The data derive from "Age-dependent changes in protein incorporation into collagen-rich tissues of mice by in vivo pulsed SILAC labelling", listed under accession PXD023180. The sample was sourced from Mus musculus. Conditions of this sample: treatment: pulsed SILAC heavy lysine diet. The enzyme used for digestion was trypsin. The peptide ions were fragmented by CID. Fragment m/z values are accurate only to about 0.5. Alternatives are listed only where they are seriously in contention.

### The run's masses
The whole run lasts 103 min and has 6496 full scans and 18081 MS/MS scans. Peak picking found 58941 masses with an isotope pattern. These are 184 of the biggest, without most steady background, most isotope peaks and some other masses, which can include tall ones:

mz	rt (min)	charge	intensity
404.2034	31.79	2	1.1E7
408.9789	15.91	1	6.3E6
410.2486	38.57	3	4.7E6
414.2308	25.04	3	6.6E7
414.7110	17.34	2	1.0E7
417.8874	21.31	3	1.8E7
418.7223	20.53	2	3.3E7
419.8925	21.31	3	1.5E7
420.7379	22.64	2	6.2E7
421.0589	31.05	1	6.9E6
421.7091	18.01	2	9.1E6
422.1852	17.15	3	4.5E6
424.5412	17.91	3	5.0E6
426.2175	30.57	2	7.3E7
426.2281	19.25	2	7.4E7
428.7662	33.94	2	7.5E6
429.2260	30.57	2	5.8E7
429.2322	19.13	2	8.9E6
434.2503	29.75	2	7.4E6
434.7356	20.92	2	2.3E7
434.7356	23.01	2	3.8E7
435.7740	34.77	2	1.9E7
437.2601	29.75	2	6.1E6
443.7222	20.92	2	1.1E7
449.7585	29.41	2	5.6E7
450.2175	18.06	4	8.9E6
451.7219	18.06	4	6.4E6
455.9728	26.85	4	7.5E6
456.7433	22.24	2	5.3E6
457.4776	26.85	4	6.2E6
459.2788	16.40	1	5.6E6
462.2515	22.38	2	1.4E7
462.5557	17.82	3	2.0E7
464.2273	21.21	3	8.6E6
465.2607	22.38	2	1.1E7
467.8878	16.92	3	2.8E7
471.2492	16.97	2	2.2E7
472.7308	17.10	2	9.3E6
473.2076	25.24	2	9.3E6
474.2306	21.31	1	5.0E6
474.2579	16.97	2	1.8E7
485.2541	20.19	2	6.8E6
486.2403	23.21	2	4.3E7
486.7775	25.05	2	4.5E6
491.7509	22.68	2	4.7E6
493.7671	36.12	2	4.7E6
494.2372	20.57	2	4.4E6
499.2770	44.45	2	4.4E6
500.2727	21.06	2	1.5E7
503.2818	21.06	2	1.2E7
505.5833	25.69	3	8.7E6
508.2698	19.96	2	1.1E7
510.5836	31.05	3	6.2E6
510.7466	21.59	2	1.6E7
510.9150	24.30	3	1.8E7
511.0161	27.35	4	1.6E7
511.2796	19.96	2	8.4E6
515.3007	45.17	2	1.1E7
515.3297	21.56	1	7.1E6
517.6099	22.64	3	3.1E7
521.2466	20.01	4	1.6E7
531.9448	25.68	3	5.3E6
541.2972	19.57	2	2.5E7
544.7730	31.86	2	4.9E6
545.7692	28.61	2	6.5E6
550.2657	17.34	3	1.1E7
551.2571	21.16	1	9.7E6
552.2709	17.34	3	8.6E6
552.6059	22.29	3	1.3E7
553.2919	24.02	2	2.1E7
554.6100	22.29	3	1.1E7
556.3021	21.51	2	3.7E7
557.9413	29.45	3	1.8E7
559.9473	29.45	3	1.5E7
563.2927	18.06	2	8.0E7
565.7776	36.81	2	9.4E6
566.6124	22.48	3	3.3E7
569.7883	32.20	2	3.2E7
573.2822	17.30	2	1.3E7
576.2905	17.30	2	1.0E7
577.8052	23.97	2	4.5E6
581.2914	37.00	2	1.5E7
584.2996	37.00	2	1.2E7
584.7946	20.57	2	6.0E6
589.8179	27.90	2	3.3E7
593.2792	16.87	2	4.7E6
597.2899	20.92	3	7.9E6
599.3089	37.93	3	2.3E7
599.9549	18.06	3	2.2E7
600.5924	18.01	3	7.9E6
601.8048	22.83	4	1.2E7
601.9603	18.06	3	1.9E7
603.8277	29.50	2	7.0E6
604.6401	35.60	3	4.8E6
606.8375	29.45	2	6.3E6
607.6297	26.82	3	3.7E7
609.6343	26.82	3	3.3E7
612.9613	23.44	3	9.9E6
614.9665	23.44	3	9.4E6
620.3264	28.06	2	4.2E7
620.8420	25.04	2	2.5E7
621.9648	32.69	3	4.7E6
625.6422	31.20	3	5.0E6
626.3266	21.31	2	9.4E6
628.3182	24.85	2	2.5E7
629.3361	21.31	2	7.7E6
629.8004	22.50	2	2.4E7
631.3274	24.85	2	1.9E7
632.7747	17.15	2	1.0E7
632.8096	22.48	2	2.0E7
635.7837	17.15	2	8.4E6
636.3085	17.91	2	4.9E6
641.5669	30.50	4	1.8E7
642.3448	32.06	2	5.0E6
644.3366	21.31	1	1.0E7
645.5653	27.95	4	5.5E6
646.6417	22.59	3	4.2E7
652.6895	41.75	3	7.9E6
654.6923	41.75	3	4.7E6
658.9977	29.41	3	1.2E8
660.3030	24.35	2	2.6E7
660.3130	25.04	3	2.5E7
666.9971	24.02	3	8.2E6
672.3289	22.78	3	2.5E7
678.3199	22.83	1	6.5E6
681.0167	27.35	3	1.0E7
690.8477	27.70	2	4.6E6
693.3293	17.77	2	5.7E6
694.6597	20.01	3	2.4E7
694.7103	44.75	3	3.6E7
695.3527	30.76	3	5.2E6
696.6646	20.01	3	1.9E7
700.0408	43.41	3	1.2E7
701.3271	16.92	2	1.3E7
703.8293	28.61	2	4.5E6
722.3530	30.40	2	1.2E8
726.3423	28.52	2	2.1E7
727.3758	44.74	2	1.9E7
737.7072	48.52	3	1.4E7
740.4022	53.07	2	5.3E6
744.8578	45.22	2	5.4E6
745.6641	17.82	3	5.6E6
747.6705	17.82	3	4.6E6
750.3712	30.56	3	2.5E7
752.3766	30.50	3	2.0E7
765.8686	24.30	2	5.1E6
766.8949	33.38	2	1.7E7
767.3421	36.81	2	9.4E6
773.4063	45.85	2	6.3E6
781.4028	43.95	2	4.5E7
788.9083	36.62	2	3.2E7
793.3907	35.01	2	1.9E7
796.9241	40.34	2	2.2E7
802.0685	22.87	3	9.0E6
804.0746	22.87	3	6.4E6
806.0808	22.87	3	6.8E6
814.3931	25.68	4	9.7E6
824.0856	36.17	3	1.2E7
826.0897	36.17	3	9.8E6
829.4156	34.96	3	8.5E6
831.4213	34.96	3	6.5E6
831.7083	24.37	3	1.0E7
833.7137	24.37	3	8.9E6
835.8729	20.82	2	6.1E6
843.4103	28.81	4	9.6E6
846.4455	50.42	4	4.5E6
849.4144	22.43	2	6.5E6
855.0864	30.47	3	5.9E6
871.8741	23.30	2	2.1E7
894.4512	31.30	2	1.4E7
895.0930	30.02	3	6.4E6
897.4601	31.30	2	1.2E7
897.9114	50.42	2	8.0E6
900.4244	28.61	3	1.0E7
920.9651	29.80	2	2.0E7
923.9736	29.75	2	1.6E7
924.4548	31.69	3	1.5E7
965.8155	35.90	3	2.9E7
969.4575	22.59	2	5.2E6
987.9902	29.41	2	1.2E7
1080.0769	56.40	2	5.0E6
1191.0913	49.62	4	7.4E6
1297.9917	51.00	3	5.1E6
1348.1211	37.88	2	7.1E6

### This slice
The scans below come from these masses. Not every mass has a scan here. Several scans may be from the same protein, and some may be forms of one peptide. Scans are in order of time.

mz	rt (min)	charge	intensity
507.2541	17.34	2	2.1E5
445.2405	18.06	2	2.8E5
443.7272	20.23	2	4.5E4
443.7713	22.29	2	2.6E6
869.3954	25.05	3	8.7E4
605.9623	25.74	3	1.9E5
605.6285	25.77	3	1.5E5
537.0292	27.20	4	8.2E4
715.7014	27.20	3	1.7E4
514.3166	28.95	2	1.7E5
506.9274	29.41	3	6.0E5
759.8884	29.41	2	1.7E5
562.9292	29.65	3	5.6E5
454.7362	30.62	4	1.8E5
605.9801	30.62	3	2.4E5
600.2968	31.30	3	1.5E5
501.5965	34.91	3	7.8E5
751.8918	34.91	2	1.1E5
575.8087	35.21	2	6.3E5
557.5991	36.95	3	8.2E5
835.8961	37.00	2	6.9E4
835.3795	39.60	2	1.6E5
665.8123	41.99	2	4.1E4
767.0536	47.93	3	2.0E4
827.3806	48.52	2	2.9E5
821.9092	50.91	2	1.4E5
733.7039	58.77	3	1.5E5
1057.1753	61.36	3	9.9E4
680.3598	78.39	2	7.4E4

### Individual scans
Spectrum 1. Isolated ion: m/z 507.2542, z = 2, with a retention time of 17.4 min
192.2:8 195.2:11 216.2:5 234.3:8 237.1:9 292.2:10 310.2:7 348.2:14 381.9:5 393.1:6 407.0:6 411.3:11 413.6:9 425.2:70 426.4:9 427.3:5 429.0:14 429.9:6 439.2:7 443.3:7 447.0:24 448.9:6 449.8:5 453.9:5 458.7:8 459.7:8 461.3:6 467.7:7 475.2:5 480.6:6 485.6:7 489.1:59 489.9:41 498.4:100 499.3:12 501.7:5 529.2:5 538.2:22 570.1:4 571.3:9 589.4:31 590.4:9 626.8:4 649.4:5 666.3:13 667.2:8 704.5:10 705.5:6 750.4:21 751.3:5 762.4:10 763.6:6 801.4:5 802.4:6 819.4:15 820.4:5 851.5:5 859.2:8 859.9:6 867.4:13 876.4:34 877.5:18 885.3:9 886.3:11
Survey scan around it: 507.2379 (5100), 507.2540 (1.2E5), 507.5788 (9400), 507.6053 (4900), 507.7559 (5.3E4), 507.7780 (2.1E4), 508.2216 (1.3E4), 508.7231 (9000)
Assigned peaks: y2 at 234.3, y3 at 348.2, y5 at 589.4, y6 at 704.5, y7 at 819.4, y8 at 876.4, b2 at 195.2, b3 at 310.2, b4 at 425.2, b5 at 538.2, b6 at 666.3, b8 at 867.4, y2-H2O at 216.2, y7-H2O at 801.4, y7-NH3 at 802.4, b3-H2O at 292.2, b6-NH3 at 649.4, b7-H2O at 762.4, precursor-H2O++ at 498.4, y5 M+1 at 590.4, y6 M+1 at 705.5, y7 M+1 at 820.4, y8 M+1 at 877.5
Hits:
* HGDDLKNSK | almost certain

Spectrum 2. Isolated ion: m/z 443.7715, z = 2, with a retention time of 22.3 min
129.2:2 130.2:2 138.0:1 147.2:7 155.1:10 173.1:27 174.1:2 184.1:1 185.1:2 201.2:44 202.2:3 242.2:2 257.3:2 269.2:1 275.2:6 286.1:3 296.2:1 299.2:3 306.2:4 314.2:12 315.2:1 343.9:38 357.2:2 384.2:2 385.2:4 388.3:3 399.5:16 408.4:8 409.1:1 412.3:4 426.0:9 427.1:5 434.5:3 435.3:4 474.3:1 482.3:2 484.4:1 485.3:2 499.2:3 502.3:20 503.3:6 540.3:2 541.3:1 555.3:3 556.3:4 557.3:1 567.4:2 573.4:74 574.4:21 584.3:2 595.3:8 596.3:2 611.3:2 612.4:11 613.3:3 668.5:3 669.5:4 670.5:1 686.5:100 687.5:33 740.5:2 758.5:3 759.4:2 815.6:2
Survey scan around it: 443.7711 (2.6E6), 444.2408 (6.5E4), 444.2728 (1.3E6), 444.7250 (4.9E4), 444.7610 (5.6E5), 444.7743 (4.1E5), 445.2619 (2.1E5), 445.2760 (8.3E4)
Assigned peaks: y1 at 147.2, y2 at 275.2, y3 at 388.3, y4 at 502.3, y5 at 573.4, y6 at 686.5, y6++ at 343.9, y7++ at 408.4, b2 at 201.2, b3 at 314.2, b4 at 385.2, b5 at 499.2, b6 at 612.4, y1-NH3 at 130.2, y5-H2O at 555.3, y5-NH3 at 556.3, y6-NH3 at 669.5, y7-H2O++ at 399.5, b5-NH3 at 482.3, b6-NH3 at 595.3, a2 at 173.1, a3 at 286.1, y4 M+1 at 503.3, y5-NH3 M+1 at 557.3, y5 M+1 at 574.4, b6-NH3 M+1 at 596.3, b6 M+1 at 613.3, y6-NH3 M+1 at 670.5, y6 M+1 at 687.5
Hits:
* AEIANIKK | almost certain

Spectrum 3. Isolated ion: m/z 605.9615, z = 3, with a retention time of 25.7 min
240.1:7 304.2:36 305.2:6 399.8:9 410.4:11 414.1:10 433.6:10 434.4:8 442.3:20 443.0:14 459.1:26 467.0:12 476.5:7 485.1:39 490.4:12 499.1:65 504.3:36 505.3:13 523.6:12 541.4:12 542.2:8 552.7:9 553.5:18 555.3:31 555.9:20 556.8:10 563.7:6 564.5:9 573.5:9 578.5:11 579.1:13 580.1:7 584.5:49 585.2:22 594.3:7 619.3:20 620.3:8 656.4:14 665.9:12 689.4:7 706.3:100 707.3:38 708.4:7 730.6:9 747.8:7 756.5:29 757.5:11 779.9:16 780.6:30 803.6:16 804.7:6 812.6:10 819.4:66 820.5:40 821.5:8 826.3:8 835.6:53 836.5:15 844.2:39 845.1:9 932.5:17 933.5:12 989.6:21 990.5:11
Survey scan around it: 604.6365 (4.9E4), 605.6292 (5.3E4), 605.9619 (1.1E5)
Assigned peaks: y2 at 304.2, y4 at 504.3, y5 at 619.3, y6 at 706.3, y7 at 819.4, y7++ at 410.4, y8 at 932.5, y8++ at 467.0, y9 at 989.6, y12++ at 665.9, y13++ at 730.6, y14++ at 779.9, y15++ at 844.2, b6 at 689.4, b7 at 826.3, b8++ at 442.3, b9++ at 499.1, b10++ at 555.3, b12++ at 656.4, b14++ at 756.5, b2-NH3 at 240.1, y4 M+1 at 505.3, y5 M+1 at 620.3, y6 M+1 at 707.3, y7 M+1 at 820.5, y8 M+1 at 933.5, y9 M+1 at 990.5
Hits:
* KQVEGM(ox)HGLISDAEER selected as M+1 | almost certain

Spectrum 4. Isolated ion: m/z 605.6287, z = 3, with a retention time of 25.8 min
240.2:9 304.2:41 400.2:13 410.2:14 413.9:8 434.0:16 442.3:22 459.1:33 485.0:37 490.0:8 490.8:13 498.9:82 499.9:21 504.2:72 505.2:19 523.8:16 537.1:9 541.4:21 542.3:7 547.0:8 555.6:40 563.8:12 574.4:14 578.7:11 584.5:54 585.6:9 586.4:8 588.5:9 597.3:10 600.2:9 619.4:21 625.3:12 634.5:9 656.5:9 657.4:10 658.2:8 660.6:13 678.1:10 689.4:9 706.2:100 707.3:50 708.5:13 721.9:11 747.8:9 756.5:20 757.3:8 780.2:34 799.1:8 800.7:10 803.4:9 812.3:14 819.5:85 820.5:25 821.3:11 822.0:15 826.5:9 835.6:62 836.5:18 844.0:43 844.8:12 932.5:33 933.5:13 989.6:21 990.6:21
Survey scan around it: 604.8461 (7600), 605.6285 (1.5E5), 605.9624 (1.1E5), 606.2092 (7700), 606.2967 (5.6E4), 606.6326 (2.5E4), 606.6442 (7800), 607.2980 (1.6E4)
Assigned peaks: y2 at 304.2, y4 at 504.2, y5 at 619.4, y6 at 706.2, y7 at 819.5, y8 at 932.5, y9 at 989.6, y10++ at 563.8, y14++ at 780.2, y15++ at 844.0, b6 at 689.4, b7 at 826.5, b7++ at 413.9, b8++ at 442.3, b9++ at 498.9, b10++ at 555.6, b12++ at 656.5, b14++ at 756.5, b2-NH3 at 240.2, y4 M+1 at 505.2, y6 M+1 at 707.3, y7 M+1 at 820.5, y8 M+1 at 933.5
Hits:
* KQVEGM(ox)HGLISDAEER | almost certain

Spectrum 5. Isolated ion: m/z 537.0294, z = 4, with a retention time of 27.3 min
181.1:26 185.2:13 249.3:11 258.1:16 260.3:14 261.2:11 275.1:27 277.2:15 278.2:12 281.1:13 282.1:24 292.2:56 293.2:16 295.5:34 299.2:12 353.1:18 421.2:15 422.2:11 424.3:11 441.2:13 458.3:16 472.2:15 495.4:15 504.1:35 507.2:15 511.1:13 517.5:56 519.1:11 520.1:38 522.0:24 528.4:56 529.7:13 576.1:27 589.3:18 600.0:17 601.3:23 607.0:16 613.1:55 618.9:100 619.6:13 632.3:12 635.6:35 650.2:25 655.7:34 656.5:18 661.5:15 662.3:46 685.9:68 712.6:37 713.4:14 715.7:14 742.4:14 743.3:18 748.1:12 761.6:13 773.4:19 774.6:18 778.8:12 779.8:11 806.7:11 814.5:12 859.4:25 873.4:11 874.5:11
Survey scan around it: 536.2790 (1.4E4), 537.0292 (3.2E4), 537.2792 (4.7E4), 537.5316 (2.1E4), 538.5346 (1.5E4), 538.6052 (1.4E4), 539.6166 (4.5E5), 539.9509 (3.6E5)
Assigned peaks: y5 at 589.3, y5++ at 295.5, y9++ at 507.2, y13++ at 685.9, y14++ at 742.4, y15++ at 806.7, y17+++ at 618.9, b2 at 292.2, b3 at 421.2, b5 at 662.3, b14++ at 778.8, b2-NH3 at 275.1, y12++ or b11++ at 635.6, b7-NH3 or y8-NH3 at 859.4
Hits:
* YQELQITAGKHGDDLKNSK | almost certain

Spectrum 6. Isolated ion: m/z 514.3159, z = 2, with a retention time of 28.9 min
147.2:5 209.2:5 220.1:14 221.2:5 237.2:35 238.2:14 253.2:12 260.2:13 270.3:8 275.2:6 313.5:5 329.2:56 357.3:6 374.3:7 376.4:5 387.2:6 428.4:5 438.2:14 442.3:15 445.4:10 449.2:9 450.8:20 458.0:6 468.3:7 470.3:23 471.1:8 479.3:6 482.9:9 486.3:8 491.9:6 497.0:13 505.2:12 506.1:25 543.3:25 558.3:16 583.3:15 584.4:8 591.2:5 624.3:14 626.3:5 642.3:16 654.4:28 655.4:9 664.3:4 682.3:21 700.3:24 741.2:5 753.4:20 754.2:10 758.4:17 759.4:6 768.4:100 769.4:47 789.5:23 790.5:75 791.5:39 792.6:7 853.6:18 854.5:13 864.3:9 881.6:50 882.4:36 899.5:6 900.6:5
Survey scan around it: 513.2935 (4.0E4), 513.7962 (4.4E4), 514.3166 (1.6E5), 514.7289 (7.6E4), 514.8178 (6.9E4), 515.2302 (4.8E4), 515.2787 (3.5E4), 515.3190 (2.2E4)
Assigned peaks: y1 at 147.2, y2 at 260.2, y3 at 374.3, y4 at 445.4, y5 at 558.3, y7 at 758.4, y8++ at 458.0, b2 at 270.3, b4 at 470.3, b5 at 583.3, b6 at 654.4, b7 at 768.4, b8 at 881.6, y3-NH3 at 357.3, b2-NH3 at 253.2, a4 at 442.3, precursor-H2O++ at 505.2, b6 M+1 at 655.4, y7 M+1 at 759.4, b7 M+1 at 769.4, b8 M+1 at 882.4
Hits:
* LRAEIANIK | almost certain

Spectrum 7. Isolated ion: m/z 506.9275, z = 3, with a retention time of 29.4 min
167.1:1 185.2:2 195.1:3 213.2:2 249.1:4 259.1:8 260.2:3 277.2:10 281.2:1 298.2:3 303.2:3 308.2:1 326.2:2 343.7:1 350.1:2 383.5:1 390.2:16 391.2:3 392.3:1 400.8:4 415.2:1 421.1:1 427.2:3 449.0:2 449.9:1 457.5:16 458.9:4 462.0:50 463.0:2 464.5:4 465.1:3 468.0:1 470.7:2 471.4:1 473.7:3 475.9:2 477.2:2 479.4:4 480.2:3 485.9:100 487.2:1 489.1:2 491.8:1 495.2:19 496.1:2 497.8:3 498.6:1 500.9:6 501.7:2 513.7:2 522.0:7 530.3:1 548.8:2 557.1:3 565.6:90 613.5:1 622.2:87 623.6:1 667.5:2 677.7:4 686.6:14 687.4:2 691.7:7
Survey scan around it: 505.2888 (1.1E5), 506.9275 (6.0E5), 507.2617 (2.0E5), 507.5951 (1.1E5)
Assigned peaks: y2 at 303.2, y6++ at 400.8, y7++ at 457.5, y8++ at 522.0, y9++ at 565.6, y10++ at 622.2, b2 at 277.2, b3 at 390.2, b8++ at 495.2, b2-H2O at 259.1, a2 at 249.1, y11++ or y5 at 686.6, b3 M+1 at 391.2
Hits:
* M(ox)EISELNRNIQR | almost certain

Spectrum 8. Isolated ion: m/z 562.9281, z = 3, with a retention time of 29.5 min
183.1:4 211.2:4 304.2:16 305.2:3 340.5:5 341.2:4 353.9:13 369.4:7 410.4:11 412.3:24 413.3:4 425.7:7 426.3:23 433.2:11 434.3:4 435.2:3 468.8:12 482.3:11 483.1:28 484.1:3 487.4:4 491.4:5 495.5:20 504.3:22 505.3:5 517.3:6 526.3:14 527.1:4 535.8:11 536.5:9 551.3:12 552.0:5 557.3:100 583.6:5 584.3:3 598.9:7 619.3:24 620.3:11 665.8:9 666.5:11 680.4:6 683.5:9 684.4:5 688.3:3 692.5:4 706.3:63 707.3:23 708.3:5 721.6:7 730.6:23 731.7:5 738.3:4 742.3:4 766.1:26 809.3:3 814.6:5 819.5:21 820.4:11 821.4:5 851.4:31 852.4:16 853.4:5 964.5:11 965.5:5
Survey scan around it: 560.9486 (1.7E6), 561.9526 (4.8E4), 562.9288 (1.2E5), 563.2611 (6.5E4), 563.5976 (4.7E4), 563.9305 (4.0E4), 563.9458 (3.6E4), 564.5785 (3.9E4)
Against scan 4, the neutral mass is about 128.10 Da lighter. Recurring here: that scan's y2, y4, y5, y6 and y7. Shifted by that mass, divided by the ion's charge: scan 4's b10++ to 491.4 (b9++ here), b14++ to 692.5 (b13++ here).
Assigned peaks: y2 at 304.2, y3 at 433.2, y4 at 504.3, y5 at 619.3, y6 at 706.3, y6++ at 353.9, y7 at 819.5, y7++ at 410.4, y9++ at 495.5, y12++ at 665.8, y13++ at 730.6, b9++ at 491.4, b13++ at 692.5, y6-H2O at 688.3, b2-NH3 at 211.2, b7-NH3 at 738.3, b9-NH3 at 964.5, b9-H2O++ at 482.3, b13-H2O++ at 683.5, b10-NH3++ or b10-H2O++ at 526.3, precursor-H2O+++ at 557.3, y3 M+1 at 434.3, y4 M+1 at 505.3, y5 M+1 at 620.3, y6 M+1 at 707.3, y7 M+1 at 820.4, b9-NH3 M+1 at 965.5
Hits:
* QVEGM(ox)HGLISDAEER | almost certain

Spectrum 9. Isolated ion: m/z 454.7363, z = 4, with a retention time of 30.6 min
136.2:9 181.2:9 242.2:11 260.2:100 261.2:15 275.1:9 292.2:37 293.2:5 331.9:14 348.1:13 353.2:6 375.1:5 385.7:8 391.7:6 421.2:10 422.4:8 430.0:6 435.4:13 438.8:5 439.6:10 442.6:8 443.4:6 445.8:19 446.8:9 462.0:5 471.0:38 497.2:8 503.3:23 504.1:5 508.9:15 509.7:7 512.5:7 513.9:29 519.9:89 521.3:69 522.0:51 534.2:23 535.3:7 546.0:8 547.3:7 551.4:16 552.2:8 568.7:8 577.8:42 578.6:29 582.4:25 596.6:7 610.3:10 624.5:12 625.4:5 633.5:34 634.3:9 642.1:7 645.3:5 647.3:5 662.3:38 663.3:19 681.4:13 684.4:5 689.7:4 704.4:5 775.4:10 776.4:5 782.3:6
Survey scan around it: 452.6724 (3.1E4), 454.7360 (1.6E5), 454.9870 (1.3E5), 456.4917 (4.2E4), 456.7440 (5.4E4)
Against scan 5, the neutral mass is about 329.17 Da lighter. The peaks in common include scan 5's b2, b3 and b5. Shifted by that mass, divided by the ion's charge: that scan's y5 to 260.2 (y2 here), y13++ to 521.3 (y10++ here), y14++ to 577.8 (y11++ here), y15++ to 642.1 (y12++ here).
Assigned peaks: y2 at 260.2, y3 at 375.1, y6 at 684.4, y8++ at 435.4, y9++ at 471.0, y10++ at 521.3, y10+++ at 348.1, y11++ at 577.8, y12++ at 642.1, b2 at 292.2, b3 at 421.2, b4 at 534.2, b5 at 662.3, b5++ at 331.9, b6 at 775.4, b14+++ at 519.9, y2-H2O at 242.2, b2-NH3 at 275.1, b5-NH3 at 645.3, imm. Y at 136.2, b4 M+1 at 535.3, b5 M+1 at 663.3, b6 M+1 at 776.4
Hits:
* YQELQITAGKHGDDLK | almost certain

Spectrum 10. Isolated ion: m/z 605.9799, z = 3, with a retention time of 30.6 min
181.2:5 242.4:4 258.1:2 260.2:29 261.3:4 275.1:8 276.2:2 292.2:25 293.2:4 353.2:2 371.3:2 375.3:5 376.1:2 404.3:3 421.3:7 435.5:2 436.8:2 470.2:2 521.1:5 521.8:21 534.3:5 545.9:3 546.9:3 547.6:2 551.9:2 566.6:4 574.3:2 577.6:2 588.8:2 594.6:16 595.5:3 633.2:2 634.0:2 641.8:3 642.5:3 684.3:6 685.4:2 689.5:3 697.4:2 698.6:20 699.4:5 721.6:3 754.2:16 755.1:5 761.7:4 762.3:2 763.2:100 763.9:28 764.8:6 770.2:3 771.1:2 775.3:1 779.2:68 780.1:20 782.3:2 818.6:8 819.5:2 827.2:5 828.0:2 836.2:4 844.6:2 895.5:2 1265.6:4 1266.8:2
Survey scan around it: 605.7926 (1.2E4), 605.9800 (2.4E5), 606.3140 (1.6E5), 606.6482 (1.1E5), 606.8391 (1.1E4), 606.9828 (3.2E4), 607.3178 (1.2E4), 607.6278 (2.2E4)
The same neutral mass as scan 9, at another charge and at about the same time. Recurring here: scan 9's b2, b3, b4, y2, y3, y6 and y8++.
Assigned peaks: y2 at 260.2, y3 at 375.3, y6 at 684.3, y8++ at 435.5, y13++ at 698.6, y14++ at 763.2, b2 at 292.2, b3 at 421.3, b4 at 534.3, b13++ at 721.6, b14++ at 779.2, y12-NH3 at 1265.6, y13-H2O++ at 689.5, y14-H2O++ at 754.2, b2-NH3 at 275.1, b3-NH3 at 404.3, y6 M+1 at 685.4, y12-NH3 M+1 at 1266.8
Hits:
* YQELQITAGKHGDDLK | almost certain

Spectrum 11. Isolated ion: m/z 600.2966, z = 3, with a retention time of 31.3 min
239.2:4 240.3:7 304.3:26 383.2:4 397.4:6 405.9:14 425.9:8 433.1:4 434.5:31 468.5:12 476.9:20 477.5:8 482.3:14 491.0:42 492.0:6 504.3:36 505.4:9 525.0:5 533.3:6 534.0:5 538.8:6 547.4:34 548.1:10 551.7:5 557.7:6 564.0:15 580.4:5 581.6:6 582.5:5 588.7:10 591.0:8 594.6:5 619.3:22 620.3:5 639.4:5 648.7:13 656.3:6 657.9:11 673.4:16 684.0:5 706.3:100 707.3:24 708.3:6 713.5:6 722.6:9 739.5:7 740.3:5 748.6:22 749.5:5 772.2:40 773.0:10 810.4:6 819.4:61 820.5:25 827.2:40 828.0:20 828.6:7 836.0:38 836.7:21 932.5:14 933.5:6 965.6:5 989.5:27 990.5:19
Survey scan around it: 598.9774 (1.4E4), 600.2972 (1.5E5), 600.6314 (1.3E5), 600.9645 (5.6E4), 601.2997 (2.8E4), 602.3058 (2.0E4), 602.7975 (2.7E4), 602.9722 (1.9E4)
Against scan 4, the neutral mass is about 16.00 Da lighter. The peaks in common include scan 4's y2, y4, y5, y6, y7, y8, y9 and y10++. Shifted by that mass, divided by the ion's charge: scan 4's b6 to 673.4, b7 to 810.4, b7++ to 405.9, b8++ to 434.5, b9++ to 491.0.
Assigned peaks: y2 at 304.3, y3 at 433.1, y4 at 504.3, y5 at 619.3, y6 at 706.3, y7 at 819.4, y8 at 932.5, y9 at 989.5, y10++ at 564.0, y12++ at 657.9, y13++ at 722.6, y14++ at 772.2, y15++ at 836.0, b6 at 673.4, b7 at 810.4, b7++ at 405.9, b8++ at 434.5, b9++ at 491.0, b10++ at 547.4, b11++ at 591.0, b13++ at 684.0, b14++ at 748.6, b2-H2O at 239.2, b6-NH3 at 656.3, y4 M+1 at 505.4, y6 M+1 at 707.3, y7 M+1 at 820.5, y8 M+1 at 933.5, y9 M+1 at 990.5
Hits:
* KQVEGMHGLISDAEER | almost certain

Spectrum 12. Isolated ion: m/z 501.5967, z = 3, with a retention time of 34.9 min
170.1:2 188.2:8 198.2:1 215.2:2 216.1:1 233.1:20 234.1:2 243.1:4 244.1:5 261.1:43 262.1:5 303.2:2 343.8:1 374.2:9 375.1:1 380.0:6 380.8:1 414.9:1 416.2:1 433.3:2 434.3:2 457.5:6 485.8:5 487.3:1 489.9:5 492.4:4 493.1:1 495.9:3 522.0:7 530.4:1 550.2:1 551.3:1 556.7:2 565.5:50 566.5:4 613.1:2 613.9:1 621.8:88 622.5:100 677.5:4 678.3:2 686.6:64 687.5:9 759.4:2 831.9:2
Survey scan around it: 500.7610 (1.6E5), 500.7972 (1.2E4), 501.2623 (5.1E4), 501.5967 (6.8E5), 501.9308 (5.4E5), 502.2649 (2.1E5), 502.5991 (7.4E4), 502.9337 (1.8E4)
Compared with scan 7, the neutral mass is about 15.99 Da lighter. Shared peaks include that scan's y7++, y8++, y9++ and y10++. Moved by the same mass: scan 7's b2 to 261.1, b3 to 374.2.
Assigned peaks: y7++ at 457.5, y8++ at 522.0, y9++ at 565.5, y10++ at 621.8, b2 at 261.1, b3 at 374.2, y11-H2O++ at 677.5, b2-H2O at 243.1, a2 at 233.1, y11++ or y5 at 686.6, precursor-H2O+++ at 495.9, b3 M+1 at 375.1
Hits:
* MEISELNRNIQR | almost certain

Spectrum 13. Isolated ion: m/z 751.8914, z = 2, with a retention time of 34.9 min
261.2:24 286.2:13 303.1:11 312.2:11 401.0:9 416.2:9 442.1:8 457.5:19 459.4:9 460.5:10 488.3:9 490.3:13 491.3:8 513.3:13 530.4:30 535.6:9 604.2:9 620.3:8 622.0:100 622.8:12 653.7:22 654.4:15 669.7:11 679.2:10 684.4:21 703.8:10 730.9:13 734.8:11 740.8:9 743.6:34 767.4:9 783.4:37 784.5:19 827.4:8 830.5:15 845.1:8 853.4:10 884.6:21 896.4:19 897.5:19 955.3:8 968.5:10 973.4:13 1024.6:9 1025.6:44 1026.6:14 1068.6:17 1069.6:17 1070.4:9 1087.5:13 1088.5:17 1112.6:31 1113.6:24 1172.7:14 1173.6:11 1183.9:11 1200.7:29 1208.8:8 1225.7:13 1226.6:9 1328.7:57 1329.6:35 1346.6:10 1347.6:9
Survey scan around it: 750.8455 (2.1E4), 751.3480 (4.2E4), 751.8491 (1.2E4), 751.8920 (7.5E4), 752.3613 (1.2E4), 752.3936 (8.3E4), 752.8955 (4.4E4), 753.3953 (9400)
Same neutral mass as scan 12, in a different charge state and at about the same time. Shared peaks include that scan's b2, y7++ and y10++.
Assigned peaks: y2 at 303.1, y3 at 416.2, y4 at 530.4, y6++ at 401.0, y7++ at 457.5, y10++ at 622.0, b2 at 261.2, b8 at 973.4, b9 at 1087.5, b10 at 1200.7, b11 at 1328.7, y2-NH3 at 286.2, y8-NH3 at 1025.6, y9-NH3 at 1112.6, b8-H2O at 955.3, b9-H2O at 1069.6, y8-NH3 M+1 at 1026.6, b9-H2O M+1 at 1070.4, y9-NH3 M+1 at 1113.6, b11 M+1 at 1329.6
Hits:
* MEISELNRNIQR | almost certain

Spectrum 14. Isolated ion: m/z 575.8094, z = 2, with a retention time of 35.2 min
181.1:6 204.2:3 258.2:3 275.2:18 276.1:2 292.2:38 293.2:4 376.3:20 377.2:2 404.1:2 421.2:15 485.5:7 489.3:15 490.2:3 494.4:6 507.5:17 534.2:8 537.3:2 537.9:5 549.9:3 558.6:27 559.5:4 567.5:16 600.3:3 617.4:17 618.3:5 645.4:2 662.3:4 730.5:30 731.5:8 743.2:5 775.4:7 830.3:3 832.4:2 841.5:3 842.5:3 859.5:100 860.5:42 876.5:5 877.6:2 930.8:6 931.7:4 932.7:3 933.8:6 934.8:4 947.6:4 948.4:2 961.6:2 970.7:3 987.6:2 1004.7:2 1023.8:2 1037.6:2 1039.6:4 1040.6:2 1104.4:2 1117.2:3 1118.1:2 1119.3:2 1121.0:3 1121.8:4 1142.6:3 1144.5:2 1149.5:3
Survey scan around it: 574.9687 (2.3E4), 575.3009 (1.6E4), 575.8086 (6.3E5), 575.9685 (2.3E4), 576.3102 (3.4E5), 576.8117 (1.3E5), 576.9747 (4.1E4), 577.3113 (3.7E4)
Compared with scan 9, this peptide measures about 665.31 Da lighter. Shared peaks include that scan's b2, b3, b4, b5 and b6.
Assigned peaks: y2 at 204.2, y4 at 376.3, y5 at 489.3, y6 at 617.4, y7 at 730.5, y8 at 859.5, b2 at 292.2, b3 at 421.2, b4 at 534.2, b5 at 662.3, b6 at 775.4, b7 at 876.5, b8 at 947.6, y3-NH3 at 258.2, y6-NH3 at 600.3, y8-H2O at 841.5, y8-NH3 at 842.5, y9-NH3 at 970.7, b3-NH3 at 404.1, b5-NH3 at 645.4, y3 or b2-NH3 at 275.2, y4 M+1 at 377.2, y5 M+1 at 490.2, y6 M+1 at 618.3, y7 M+1 at 731.5, y8 M+1 at 860.5, b7 M+1 at 877.6, b8 M+1 at 948.4
Hits:
* YQELQITAGK | almost certain

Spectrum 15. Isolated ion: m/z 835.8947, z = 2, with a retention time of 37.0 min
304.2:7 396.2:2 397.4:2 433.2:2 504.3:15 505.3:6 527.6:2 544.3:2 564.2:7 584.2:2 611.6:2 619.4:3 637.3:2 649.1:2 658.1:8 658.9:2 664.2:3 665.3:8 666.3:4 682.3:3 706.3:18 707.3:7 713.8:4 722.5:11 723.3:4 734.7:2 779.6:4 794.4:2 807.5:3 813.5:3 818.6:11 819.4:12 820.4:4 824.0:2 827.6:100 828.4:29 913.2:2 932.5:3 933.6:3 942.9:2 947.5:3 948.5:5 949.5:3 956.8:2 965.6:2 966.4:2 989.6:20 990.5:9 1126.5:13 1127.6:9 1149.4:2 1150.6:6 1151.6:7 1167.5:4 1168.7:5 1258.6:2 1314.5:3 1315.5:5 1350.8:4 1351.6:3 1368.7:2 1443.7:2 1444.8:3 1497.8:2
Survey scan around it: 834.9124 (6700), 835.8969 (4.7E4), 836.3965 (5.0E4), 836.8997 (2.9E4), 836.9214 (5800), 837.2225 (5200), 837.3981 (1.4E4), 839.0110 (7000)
Compared with scan 8, the neutral mass is about 15.99 Da lighter. The peaks in common include that scan's y2, y3, y4, y5, y6 and y7. Moved by the same mass, divided by the ion's charge: that scan's y12++ to 658.1, y13++ to 722.5.
Assigned peaks: y2 at 304.2, y3 at 433.2, y4 at 504.3, y5 at 619.4, y6 at 706.3, y7 at 819.4, y8 at 932.5, y9 at 989.6, y10 at 1126.5, y12 at 1314.5, y12++ at 658.1, y13 at 1443.7, y13++ at 722.5, b6 at 682.3, b9 at 965.6, b11 at 1167.5, b4-H2O at 396.2, b6-NH3 at 665.3, b9-H2O at 947.5, b9-NH3 at 948.5, b11-NH3 at 1150.6, y4 M+1 at 505.3, b6-NH3 M+1 at 666.3, y6 M+1 at 707.3, y7 M+1 at 820.4, b9-NH3 M+1 at 949.5, y9 M+1 at 990.5, y10 M+1 at 1127.6
Hits:
* QVEGMHGLISDAEER | almost certain

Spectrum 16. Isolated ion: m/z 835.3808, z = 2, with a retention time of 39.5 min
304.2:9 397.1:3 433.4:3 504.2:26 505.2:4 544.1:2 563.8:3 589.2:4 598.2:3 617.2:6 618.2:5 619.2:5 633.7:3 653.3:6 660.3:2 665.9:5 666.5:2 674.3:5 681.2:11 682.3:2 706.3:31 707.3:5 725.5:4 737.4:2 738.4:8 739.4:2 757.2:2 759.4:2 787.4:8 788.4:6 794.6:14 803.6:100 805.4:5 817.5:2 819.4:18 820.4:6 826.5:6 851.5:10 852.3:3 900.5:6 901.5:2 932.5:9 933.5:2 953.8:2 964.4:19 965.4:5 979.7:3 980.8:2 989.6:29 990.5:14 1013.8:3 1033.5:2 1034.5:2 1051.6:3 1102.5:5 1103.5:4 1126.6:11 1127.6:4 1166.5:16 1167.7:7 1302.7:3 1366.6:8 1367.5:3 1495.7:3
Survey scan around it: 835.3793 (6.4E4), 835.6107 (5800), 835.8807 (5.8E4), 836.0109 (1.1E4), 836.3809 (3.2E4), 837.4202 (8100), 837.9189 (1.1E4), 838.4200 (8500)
Compared with scan 8, this peptide measures about 17.02 Da lighter. Recurring here: scan 8's y2, y3, y4, y5, y6, y7 and y12++.
Assigned peaks: y2 at 304.2, y3 at 433.4, y4 at 504.2, y5 at 619.2, y6 at 706.3, y7 at 819.4, y8 at 932.5, y9 at 989.6, y10 at 1126.6, y10++ at 563.8, y12++ at 665.9, b4 at 397.1, b5 at 544.1, b6 at 681.2, b8 at 851.5, b9 at 964.4, b10 at 1051.6, b11 at 1166.5, b13 at 1366.6, b14 at 1495.7, b10-H2O at 1033.5, a6 at 653.3, precursor-H2O++ at 826.5, y4 M+1 at 505.2, b6 M+1 at 682.3, y6 M+1 at 707.3, y7 M+1 at 820.4, y8 M+1 at 933.5, b9 M+1 at 965.4, y9 M+1 at 990.5, y10 M+1 at 1127.6, b13 M+1 at 1367.5
Hits:
* (pyro)-QVEGM(ox)HGLISDAEER | almost certain

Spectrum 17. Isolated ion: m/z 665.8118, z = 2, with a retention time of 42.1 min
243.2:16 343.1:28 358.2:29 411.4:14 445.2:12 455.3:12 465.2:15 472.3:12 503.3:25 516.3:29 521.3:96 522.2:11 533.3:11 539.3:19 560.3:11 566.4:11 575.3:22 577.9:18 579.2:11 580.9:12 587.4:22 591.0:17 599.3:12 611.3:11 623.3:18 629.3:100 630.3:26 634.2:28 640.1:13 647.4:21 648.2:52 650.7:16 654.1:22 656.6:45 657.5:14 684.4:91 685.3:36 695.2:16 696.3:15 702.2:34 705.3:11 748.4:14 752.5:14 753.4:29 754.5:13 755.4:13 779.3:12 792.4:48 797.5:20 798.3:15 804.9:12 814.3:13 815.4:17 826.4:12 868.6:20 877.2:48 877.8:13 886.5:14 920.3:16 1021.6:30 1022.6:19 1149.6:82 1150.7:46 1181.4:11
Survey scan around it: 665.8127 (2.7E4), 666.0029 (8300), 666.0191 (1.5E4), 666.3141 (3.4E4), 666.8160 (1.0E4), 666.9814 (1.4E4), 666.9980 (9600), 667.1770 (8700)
Assigned peaks: y3 at 411.4, y4 at 539.3, y5 at 702.2, y6 at 815.4, y7 at 886.5, b4 at 445.2, b5 at 516.3, b6 at 629.3, b7 at 792.4, b9 at 1021.6, b10 at 1149.6, y4-H2O at 521.3, y6-H2O at 797.5, b6-H2O at 611.3, precursor-H2O++ at 656.6, y4-H2O M+1 at 522.2, b6 M+1 at 630.3, b9 M+1 at 1022.6, b10 M+1 at 1150.7
Hits:
* DEAEALYQTKY | almost certain

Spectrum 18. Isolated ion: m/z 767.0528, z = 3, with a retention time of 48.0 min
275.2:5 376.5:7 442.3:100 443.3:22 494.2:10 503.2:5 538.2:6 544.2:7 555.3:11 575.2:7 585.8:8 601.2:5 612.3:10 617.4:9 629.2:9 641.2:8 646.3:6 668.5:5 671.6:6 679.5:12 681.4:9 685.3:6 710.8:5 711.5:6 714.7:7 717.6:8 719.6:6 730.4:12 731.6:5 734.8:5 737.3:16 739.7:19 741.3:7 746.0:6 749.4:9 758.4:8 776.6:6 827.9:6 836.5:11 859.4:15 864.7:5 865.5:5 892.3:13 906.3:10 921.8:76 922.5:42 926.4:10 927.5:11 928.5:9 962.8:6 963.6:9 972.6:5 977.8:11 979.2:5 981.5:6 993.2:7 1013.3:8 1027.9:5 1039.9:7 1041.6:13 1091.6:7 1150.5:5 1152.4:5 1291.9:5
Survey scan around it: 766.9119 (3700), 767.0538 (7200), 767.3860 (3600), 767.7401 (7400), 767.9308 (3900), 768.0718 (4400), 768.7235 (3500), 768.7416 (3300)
Against scan 14, this peptide measures about 1148.53 Da heavier. The peaks in common include that scan's y6, y7 and y8.
Assigned peaks: y3 at 275.2, y6 at 617.4, y7 at 730.4, y8 at 859.4, y9++ at 494.2, y10 at 1150.5, y18++ at 1027.9, b6 at 629.2, b10++ at 575.2, b15++ at 906.3, b17++ at 1013.3, y12-H2O++ at 681.4, a6 at 601.2, y15++ or a8 at 892.3
Hits:
* DEAEALYQTKYQELQITAGK | almost certain

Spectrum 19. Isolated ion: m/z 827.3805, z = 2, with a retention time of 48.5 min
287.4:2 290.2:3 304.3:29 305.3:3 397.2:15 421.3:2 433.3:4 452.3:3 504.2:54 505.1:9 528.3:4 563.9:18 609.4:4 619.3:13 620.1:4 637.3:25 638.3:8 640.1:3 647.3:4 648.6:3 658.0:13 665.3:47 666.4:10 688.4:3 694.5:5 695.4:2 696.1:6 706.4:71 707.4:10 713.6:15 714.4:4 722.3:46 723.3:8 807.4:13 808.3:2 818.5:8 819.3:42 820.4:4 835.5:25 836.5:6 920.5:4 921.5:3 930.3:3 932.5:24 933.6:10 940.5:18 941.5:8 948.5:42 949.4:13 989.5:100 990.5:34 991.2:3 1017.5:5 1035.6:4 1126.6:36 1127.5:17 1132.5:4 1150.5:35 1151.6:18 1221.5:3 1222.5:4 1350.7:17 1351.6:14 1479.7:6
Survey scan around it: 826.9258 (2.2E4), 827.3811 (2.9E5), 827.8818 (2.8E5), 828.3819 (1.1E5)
Against scan 16, this peptide measures about 16.00 Da lighter. The peaks in common include scan 16's y4, y5, y6, y7, y8, y9, y10 and y10++. Shifted by that mass: that scan's b5 to 528.3, b6 to 665.3, b8 to 835.5, b9 to 948.5, b10 to 1035.6.
Assigned peaks: y2 at 304.3, y3 at 433.3, y4 at 504.2, y5 at 619.3, y6 at 706.4, y7 at 819.3, y8 at 932.5, y9 at 989.5, y10 at 1126.6, y10++ at 563.9, y12++ at 658.0, b4 at 397.2, b5 at 528.3, b6 at 665.3, b7 at 722.3, b8 at 835.5, b9 at 948.5, b10 at 1035.6, b11 at 1150.5, b12 at 1221.5, b13 at 1350.7, b14 at 1479.7, y6-H2O at 688.4, y13-H2O++ at 713.6, b6-H2O at 647.3, b10-H2O at 1017.5, b11-H2O at 1132.5, a6 at 637.3, a8 at 807.4, a9 at 920.5, y4 M+1 at 505.1, y5 M+1 at 620.1, b6 M+1 at 666.4, y6 M+1 at 707.4, b7 M+1 at 723.3, y7 M+1 at 820.4, b8 M+1 at 836.5, y8 M+1 at 933.6, b9 M+1 at 949.4, y9 M+1 at 990.5, y10 M+1 at 1127.5, b11 M+1 at 1151.6, b13 M+1 at 1351.6
Hits:
* (pyro)-QVEGMHGLISDAEER | almost certain

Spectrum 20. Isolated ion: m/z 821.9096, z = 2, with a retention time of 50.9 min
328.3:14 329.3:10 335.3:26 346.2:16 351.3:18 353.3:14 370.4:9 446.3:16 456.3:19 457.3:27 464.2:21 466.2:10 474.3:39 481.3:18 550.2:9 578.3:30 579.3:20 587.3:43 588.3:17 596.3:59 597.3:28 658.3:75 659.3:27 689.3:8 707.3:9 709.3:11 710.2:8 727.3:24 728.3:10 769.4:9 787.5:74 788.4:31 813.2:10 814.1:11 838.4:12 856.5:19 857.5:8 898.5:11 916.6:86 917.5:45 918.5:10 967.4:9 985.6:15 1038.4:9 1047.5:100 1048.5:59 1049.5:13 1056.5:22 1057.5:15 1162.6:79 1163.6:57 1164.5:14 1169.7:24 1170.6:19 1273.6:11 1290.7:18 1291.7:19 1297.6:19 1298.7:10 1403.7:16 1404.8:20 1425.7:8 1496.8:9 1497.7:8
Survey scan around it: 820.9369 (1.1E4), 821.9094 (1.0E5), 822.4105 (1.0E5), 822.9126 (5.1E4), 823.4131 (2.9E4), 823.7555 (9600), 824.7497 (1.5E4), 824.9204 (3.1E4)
Assigned peaks: y3 at 346.2, y4 at 474.3, y5 at 587.3, y6 at 658.3, y7 at 787.5, y8 at 916.6, y9 at 1047.5, y10 at 1162.6, y11 at 1290.7, y12 at 1403.7, b3 at 353.3, b4 at 481.3, b5 at 596.3, b6 at 727.3, b7 at 856.5, b8 at 985.6, b9 at 1056.5, b10 at 1169.7, b11 at 1297.6, b12 at 1425.7, b13 at 1496.8, y3-H2O at 328.3, y4-H2O at 456.3, y4-NH3 at 457.3, y8-H2O at 898.5, y11-NH3 at 1273.6, b3-H2O at 335.3, b4-NH3 at 464.2, b5-H2O at 578.3, b6-H2O at 709.3, b7-H2O at 838.4, b8-H2O at 967.4, b9-H2O at 1038.4, precursor-H2O++ at 813.2, y5 M+1 at 588.3, b5 M+1 at 597.3, y6 M+1 at 659.3, b6 M+1 at 728.3, y7 M+1 at 788.4, b7 M+1 at 857.5, y8 M+1 at 917.5, y9 M+1 at 1048.5, b9 M+1 at 1057.5, y10 M+1 at 1163.6, b10 M+1 at 1170.6, b11 M+1 at 1298.7, b13 M+1 at 1497.7
Hits:
* (pyro)-QKLQDMEEALQQAK | almost certain

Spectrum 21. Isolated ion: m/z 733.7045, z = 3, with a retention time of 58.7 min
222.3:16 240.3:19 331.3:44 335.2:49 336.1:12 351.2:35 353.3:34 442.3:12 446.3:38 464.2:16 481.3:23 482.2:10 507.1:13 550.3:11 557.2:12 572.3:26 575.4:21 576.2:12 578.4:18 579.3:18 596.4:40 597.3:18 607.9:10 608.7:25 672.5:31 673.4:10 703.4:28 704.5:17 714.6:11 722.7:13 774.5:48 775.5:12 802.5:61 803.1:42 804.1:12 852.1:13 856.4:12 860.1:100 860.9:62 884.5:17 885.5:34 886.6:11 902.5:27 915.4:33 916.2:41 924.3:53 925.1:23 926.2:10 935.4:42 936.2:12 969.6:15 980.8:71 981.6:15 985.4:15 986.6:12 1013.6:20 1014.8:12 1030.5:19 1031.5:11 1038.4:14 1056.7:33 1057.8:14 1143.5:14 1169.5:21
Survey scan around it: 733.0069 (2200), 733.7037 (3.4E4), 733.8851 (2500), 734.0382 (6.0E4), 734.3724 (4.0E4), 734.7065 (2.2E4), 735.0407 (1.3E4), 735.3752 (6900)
Relative to scan 20, the neutral mass is about 556.29 Da heavier. Recurring here: scan 20's b3, b4, b5, b7, b8 and b10. Moved by the same mass: scan 20's y3 to 902.5 (y8 here), y4 to 1030.5 (y9 here), y5 to 1143.5 (y10 here).
Assigned peaks: y3 at 331.3, y4 at 446.3, y5 at 575.4, y6 at 703.4, y7 at 774.5, y8 at 902.5, y9 at 1030.5, y10 at 1143.5, y10++ at 572.3, y11++ at 607.9, y12++ at 672.5, y14++ at 802.5, y15++ at 860.1, y16++ at 924.3, y17++ at 980.8, b2 at 240.3, b3 at 353.3, b4 at 481.3, b5 at 596.4, b7 at 856.4, b8 at 985.4, b10 at 1169.5, b16++ at 935.4, y8-NH3 at 885.5, b3-H2O at 335.2, b5-H2O at 578.4, b5-NH3 at 579.3, b9-H2O at 1038.4, b4 M+1 at 482.2, b5 M+1 at 597.3, y7 M+1 at 775.5, y8-NH3 M+1 at 886.6, b8 M+1 at 986.6, y9 M+1 at 1031.5
Hits:
* (pyro)-QKLQDMEEALQQAKEDLAK | almost certain

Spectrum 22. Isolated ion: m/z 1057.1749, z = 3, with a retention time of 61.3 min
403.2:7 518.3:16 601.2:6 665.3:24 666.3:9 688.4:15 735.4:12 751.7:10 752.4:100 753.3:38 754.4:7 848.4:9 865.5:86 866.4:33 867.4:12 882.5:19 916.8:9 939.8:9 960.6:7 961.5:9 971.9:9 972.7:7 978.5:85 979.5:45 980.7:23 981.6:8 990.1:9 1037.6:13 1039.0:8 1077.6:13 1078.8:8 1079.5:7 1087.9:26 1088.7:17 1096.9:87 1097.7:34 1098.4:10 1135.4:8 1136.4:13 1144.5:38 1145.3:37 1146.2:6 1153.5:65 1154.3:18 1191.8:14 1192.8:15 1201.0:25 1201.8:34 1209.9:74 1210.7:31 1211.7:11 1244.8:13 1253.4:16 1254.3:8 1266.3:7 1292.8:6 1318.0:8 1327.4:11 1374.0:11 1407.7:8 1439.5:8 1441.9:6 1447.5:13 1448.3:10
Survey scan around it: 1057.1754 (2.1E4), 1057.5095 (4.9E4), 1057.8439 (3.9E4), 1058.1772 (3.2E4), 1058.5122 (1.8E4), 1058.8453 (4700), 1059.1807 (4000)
Assigned peaks: y3 at 403.2, y4 at 518.3, y5 at 665.3, y6 at 752.4, y7 at 865.5, y8 at 978.5, y9 at 1077.6, y11 at 1292.8, y12 at 1407.7, y16++ at 916.8, y20++ at 1144.5, y24++ at 1374.0, y25++ at 1447.5, b7 at 882.5, b16++ at 939.8, b17++ at 990.1, b19++ at 1096.9, b20++ at 1153.5, b21++ at 1209.9, b22++ at 1253.4, y6-NH3 at 735.4, y7-NH3 at 848.4, y8-H2O at 960.6, y8-NH3 at 961.5, b9-H2O at 1079.5, y5 M+1 at 666.3, y6 M+1 at 753.3, y7 M+1 at 866.4, y8 M+1 at 979.5, y9 M+1 at 1078.8
Hits:
* YLFDTELSQIQTHVSDTNVILSM(ox)DNNR | almost certain

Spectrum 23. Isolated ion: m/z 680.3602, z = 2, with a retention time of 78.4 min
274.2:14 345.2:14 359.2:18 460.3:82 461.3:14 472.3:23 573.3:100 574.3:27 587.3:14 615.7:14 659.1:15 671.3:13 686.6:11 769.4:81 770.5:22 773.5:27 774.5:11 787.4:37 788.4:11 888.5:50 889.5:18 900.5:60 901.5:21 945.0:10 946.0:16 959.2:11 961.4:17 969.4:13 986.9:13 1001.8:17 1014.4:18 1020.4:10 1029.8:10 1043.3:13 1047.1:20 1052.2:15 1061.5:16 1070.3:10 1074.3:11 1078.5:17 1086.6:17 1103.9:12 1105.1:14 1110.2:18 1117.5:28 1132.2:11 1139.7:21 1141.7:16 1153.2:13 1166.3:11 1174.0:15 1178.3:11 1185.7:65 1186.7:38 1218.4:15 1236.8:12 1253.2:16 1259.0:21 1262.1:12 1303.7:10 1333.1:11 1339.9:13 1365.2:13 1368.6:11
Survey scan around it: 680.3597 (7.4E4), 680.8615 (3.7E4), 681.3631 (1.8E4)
Assigned peaks: y2 at 274.2, y3 at 345.2, y4 at 460.3, y5 at 573.3, y7 at 773.5, y8 at 888.5, b3 at 359.2, b4 at 472.3, b5 at 587.3, b7 at 787.4, b8 at 900.5, b10 at 1086.6, b11 at 1185.7, b7-H2O at 769.4, precursor-H2O++ at 671.3, y4 M+1 at 461.3, y5 M+1 at 574.3, b7-H2O M+1 at 770.5, y7 M+1 at 774.5, b7 M+1 at 788.4, y8 M+1 at 889.5, b8 M+1 at 901.5, b11 M+1 at 1186.7
Hits:
* (carb)-SLDLDSIIDAVR | highly likely

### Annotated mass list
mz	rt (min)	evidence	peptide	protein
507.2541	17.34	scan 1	HGDDLKNSK	Krt77 (or a close relative)
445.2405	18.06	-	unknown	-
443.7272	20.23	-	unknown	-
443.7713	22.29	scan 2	AEIANIKK	Krt77 (or a close relative)
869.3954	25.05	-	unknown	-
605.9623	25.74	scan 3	KQVEGM(ox)HGLISDAEER selected as M+1	Krt77 (or a close relative)
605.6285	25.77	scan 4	KQVEGM(ox)HGLISDAEER	Krt77 (or a close relative)
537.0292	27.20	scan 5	YQELQITAGKHGDDLKNSK	Krt77 (or a close relative)
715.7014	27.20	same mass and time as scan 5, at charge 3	YQELQITAGKHGDDLKNSK	Krt77 (or a close relative)
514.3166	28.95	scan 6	LRAEIANIK	Krt77 (or a close relative)
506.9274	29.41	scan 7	M(ox)EISELNRNIQR	Krt77 (or a close relative)
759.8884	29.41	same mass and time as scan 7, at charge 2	M(ox)EISELNRNIQR	Krt77 (or a close relative)
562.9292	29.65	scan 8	QVEGM(ox)HGLISDAEER	Krt77 (or a close relative)
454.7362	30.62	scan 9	YQELQITAGKHGDDLK	Krt77 (or a close relative)
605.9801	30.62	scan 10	YQELQITAGKHGDDLK	Krt77 (or a close relative)
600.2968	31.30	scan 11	KQVEGMHGLISDAEER	Krt77 (or a close relative)
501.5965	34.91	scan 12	MEISELNRNIQR	Krt77 (or a close relative)
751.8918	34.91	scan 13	MEISELNRNIQR	Krt77 (or a close relative)
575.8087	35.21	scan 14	YQELQITAGK	Krt77 (or a close relative)
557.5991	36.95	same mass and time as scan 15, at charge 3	QVEGMHGLISDAEER	Krt77 (or a close relative)
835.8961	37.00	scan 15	QVEGMHGLISDAEER	Krt77 (or a close relative)
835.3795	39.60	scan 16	(pyro)-QVEGM(ox)HGLISDAEER	Krt77 (or a close relative)
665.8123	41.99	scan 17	DEAEALYQTKY	Krt77 (or a close relative)
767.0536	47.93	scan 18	DEAEALYQTKYQELQITAGK	Krt77 (or a close relative)
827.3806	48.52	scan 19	(pyro)-QVEGMHGLISDAEER	Krt77 (or a close relative)
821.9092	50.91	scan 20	(pyro)-QKLQDMEEALQQAK	Krt77 (or a close relative)
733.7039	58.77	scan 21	(pyro)-QKLQDMEEALQQAKEDLAK	Krt77 (or a close relative)
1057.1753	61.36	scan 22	YLFDTELSQIQTHVSDTNVILSM(ox)DNNR	Krt77 (or a close relative)
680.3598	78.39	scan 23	(carb)-SLDLDSIIDAVR	Krt77 (or a close relative)

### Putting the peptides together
- Scans 1, 2, 3, 4, 5, 6, 7, 8, 9, 10, 11, 12, 13, 14, 15, 16, 17, 18, 19, 20, 21, 22 and 23: 15 peptides of Keratin, type II cytoskeletal 1b (Krt77, Q6IFZ6). These scans cover residues 304-342, 354-419 and 429-447 of its 572 residues.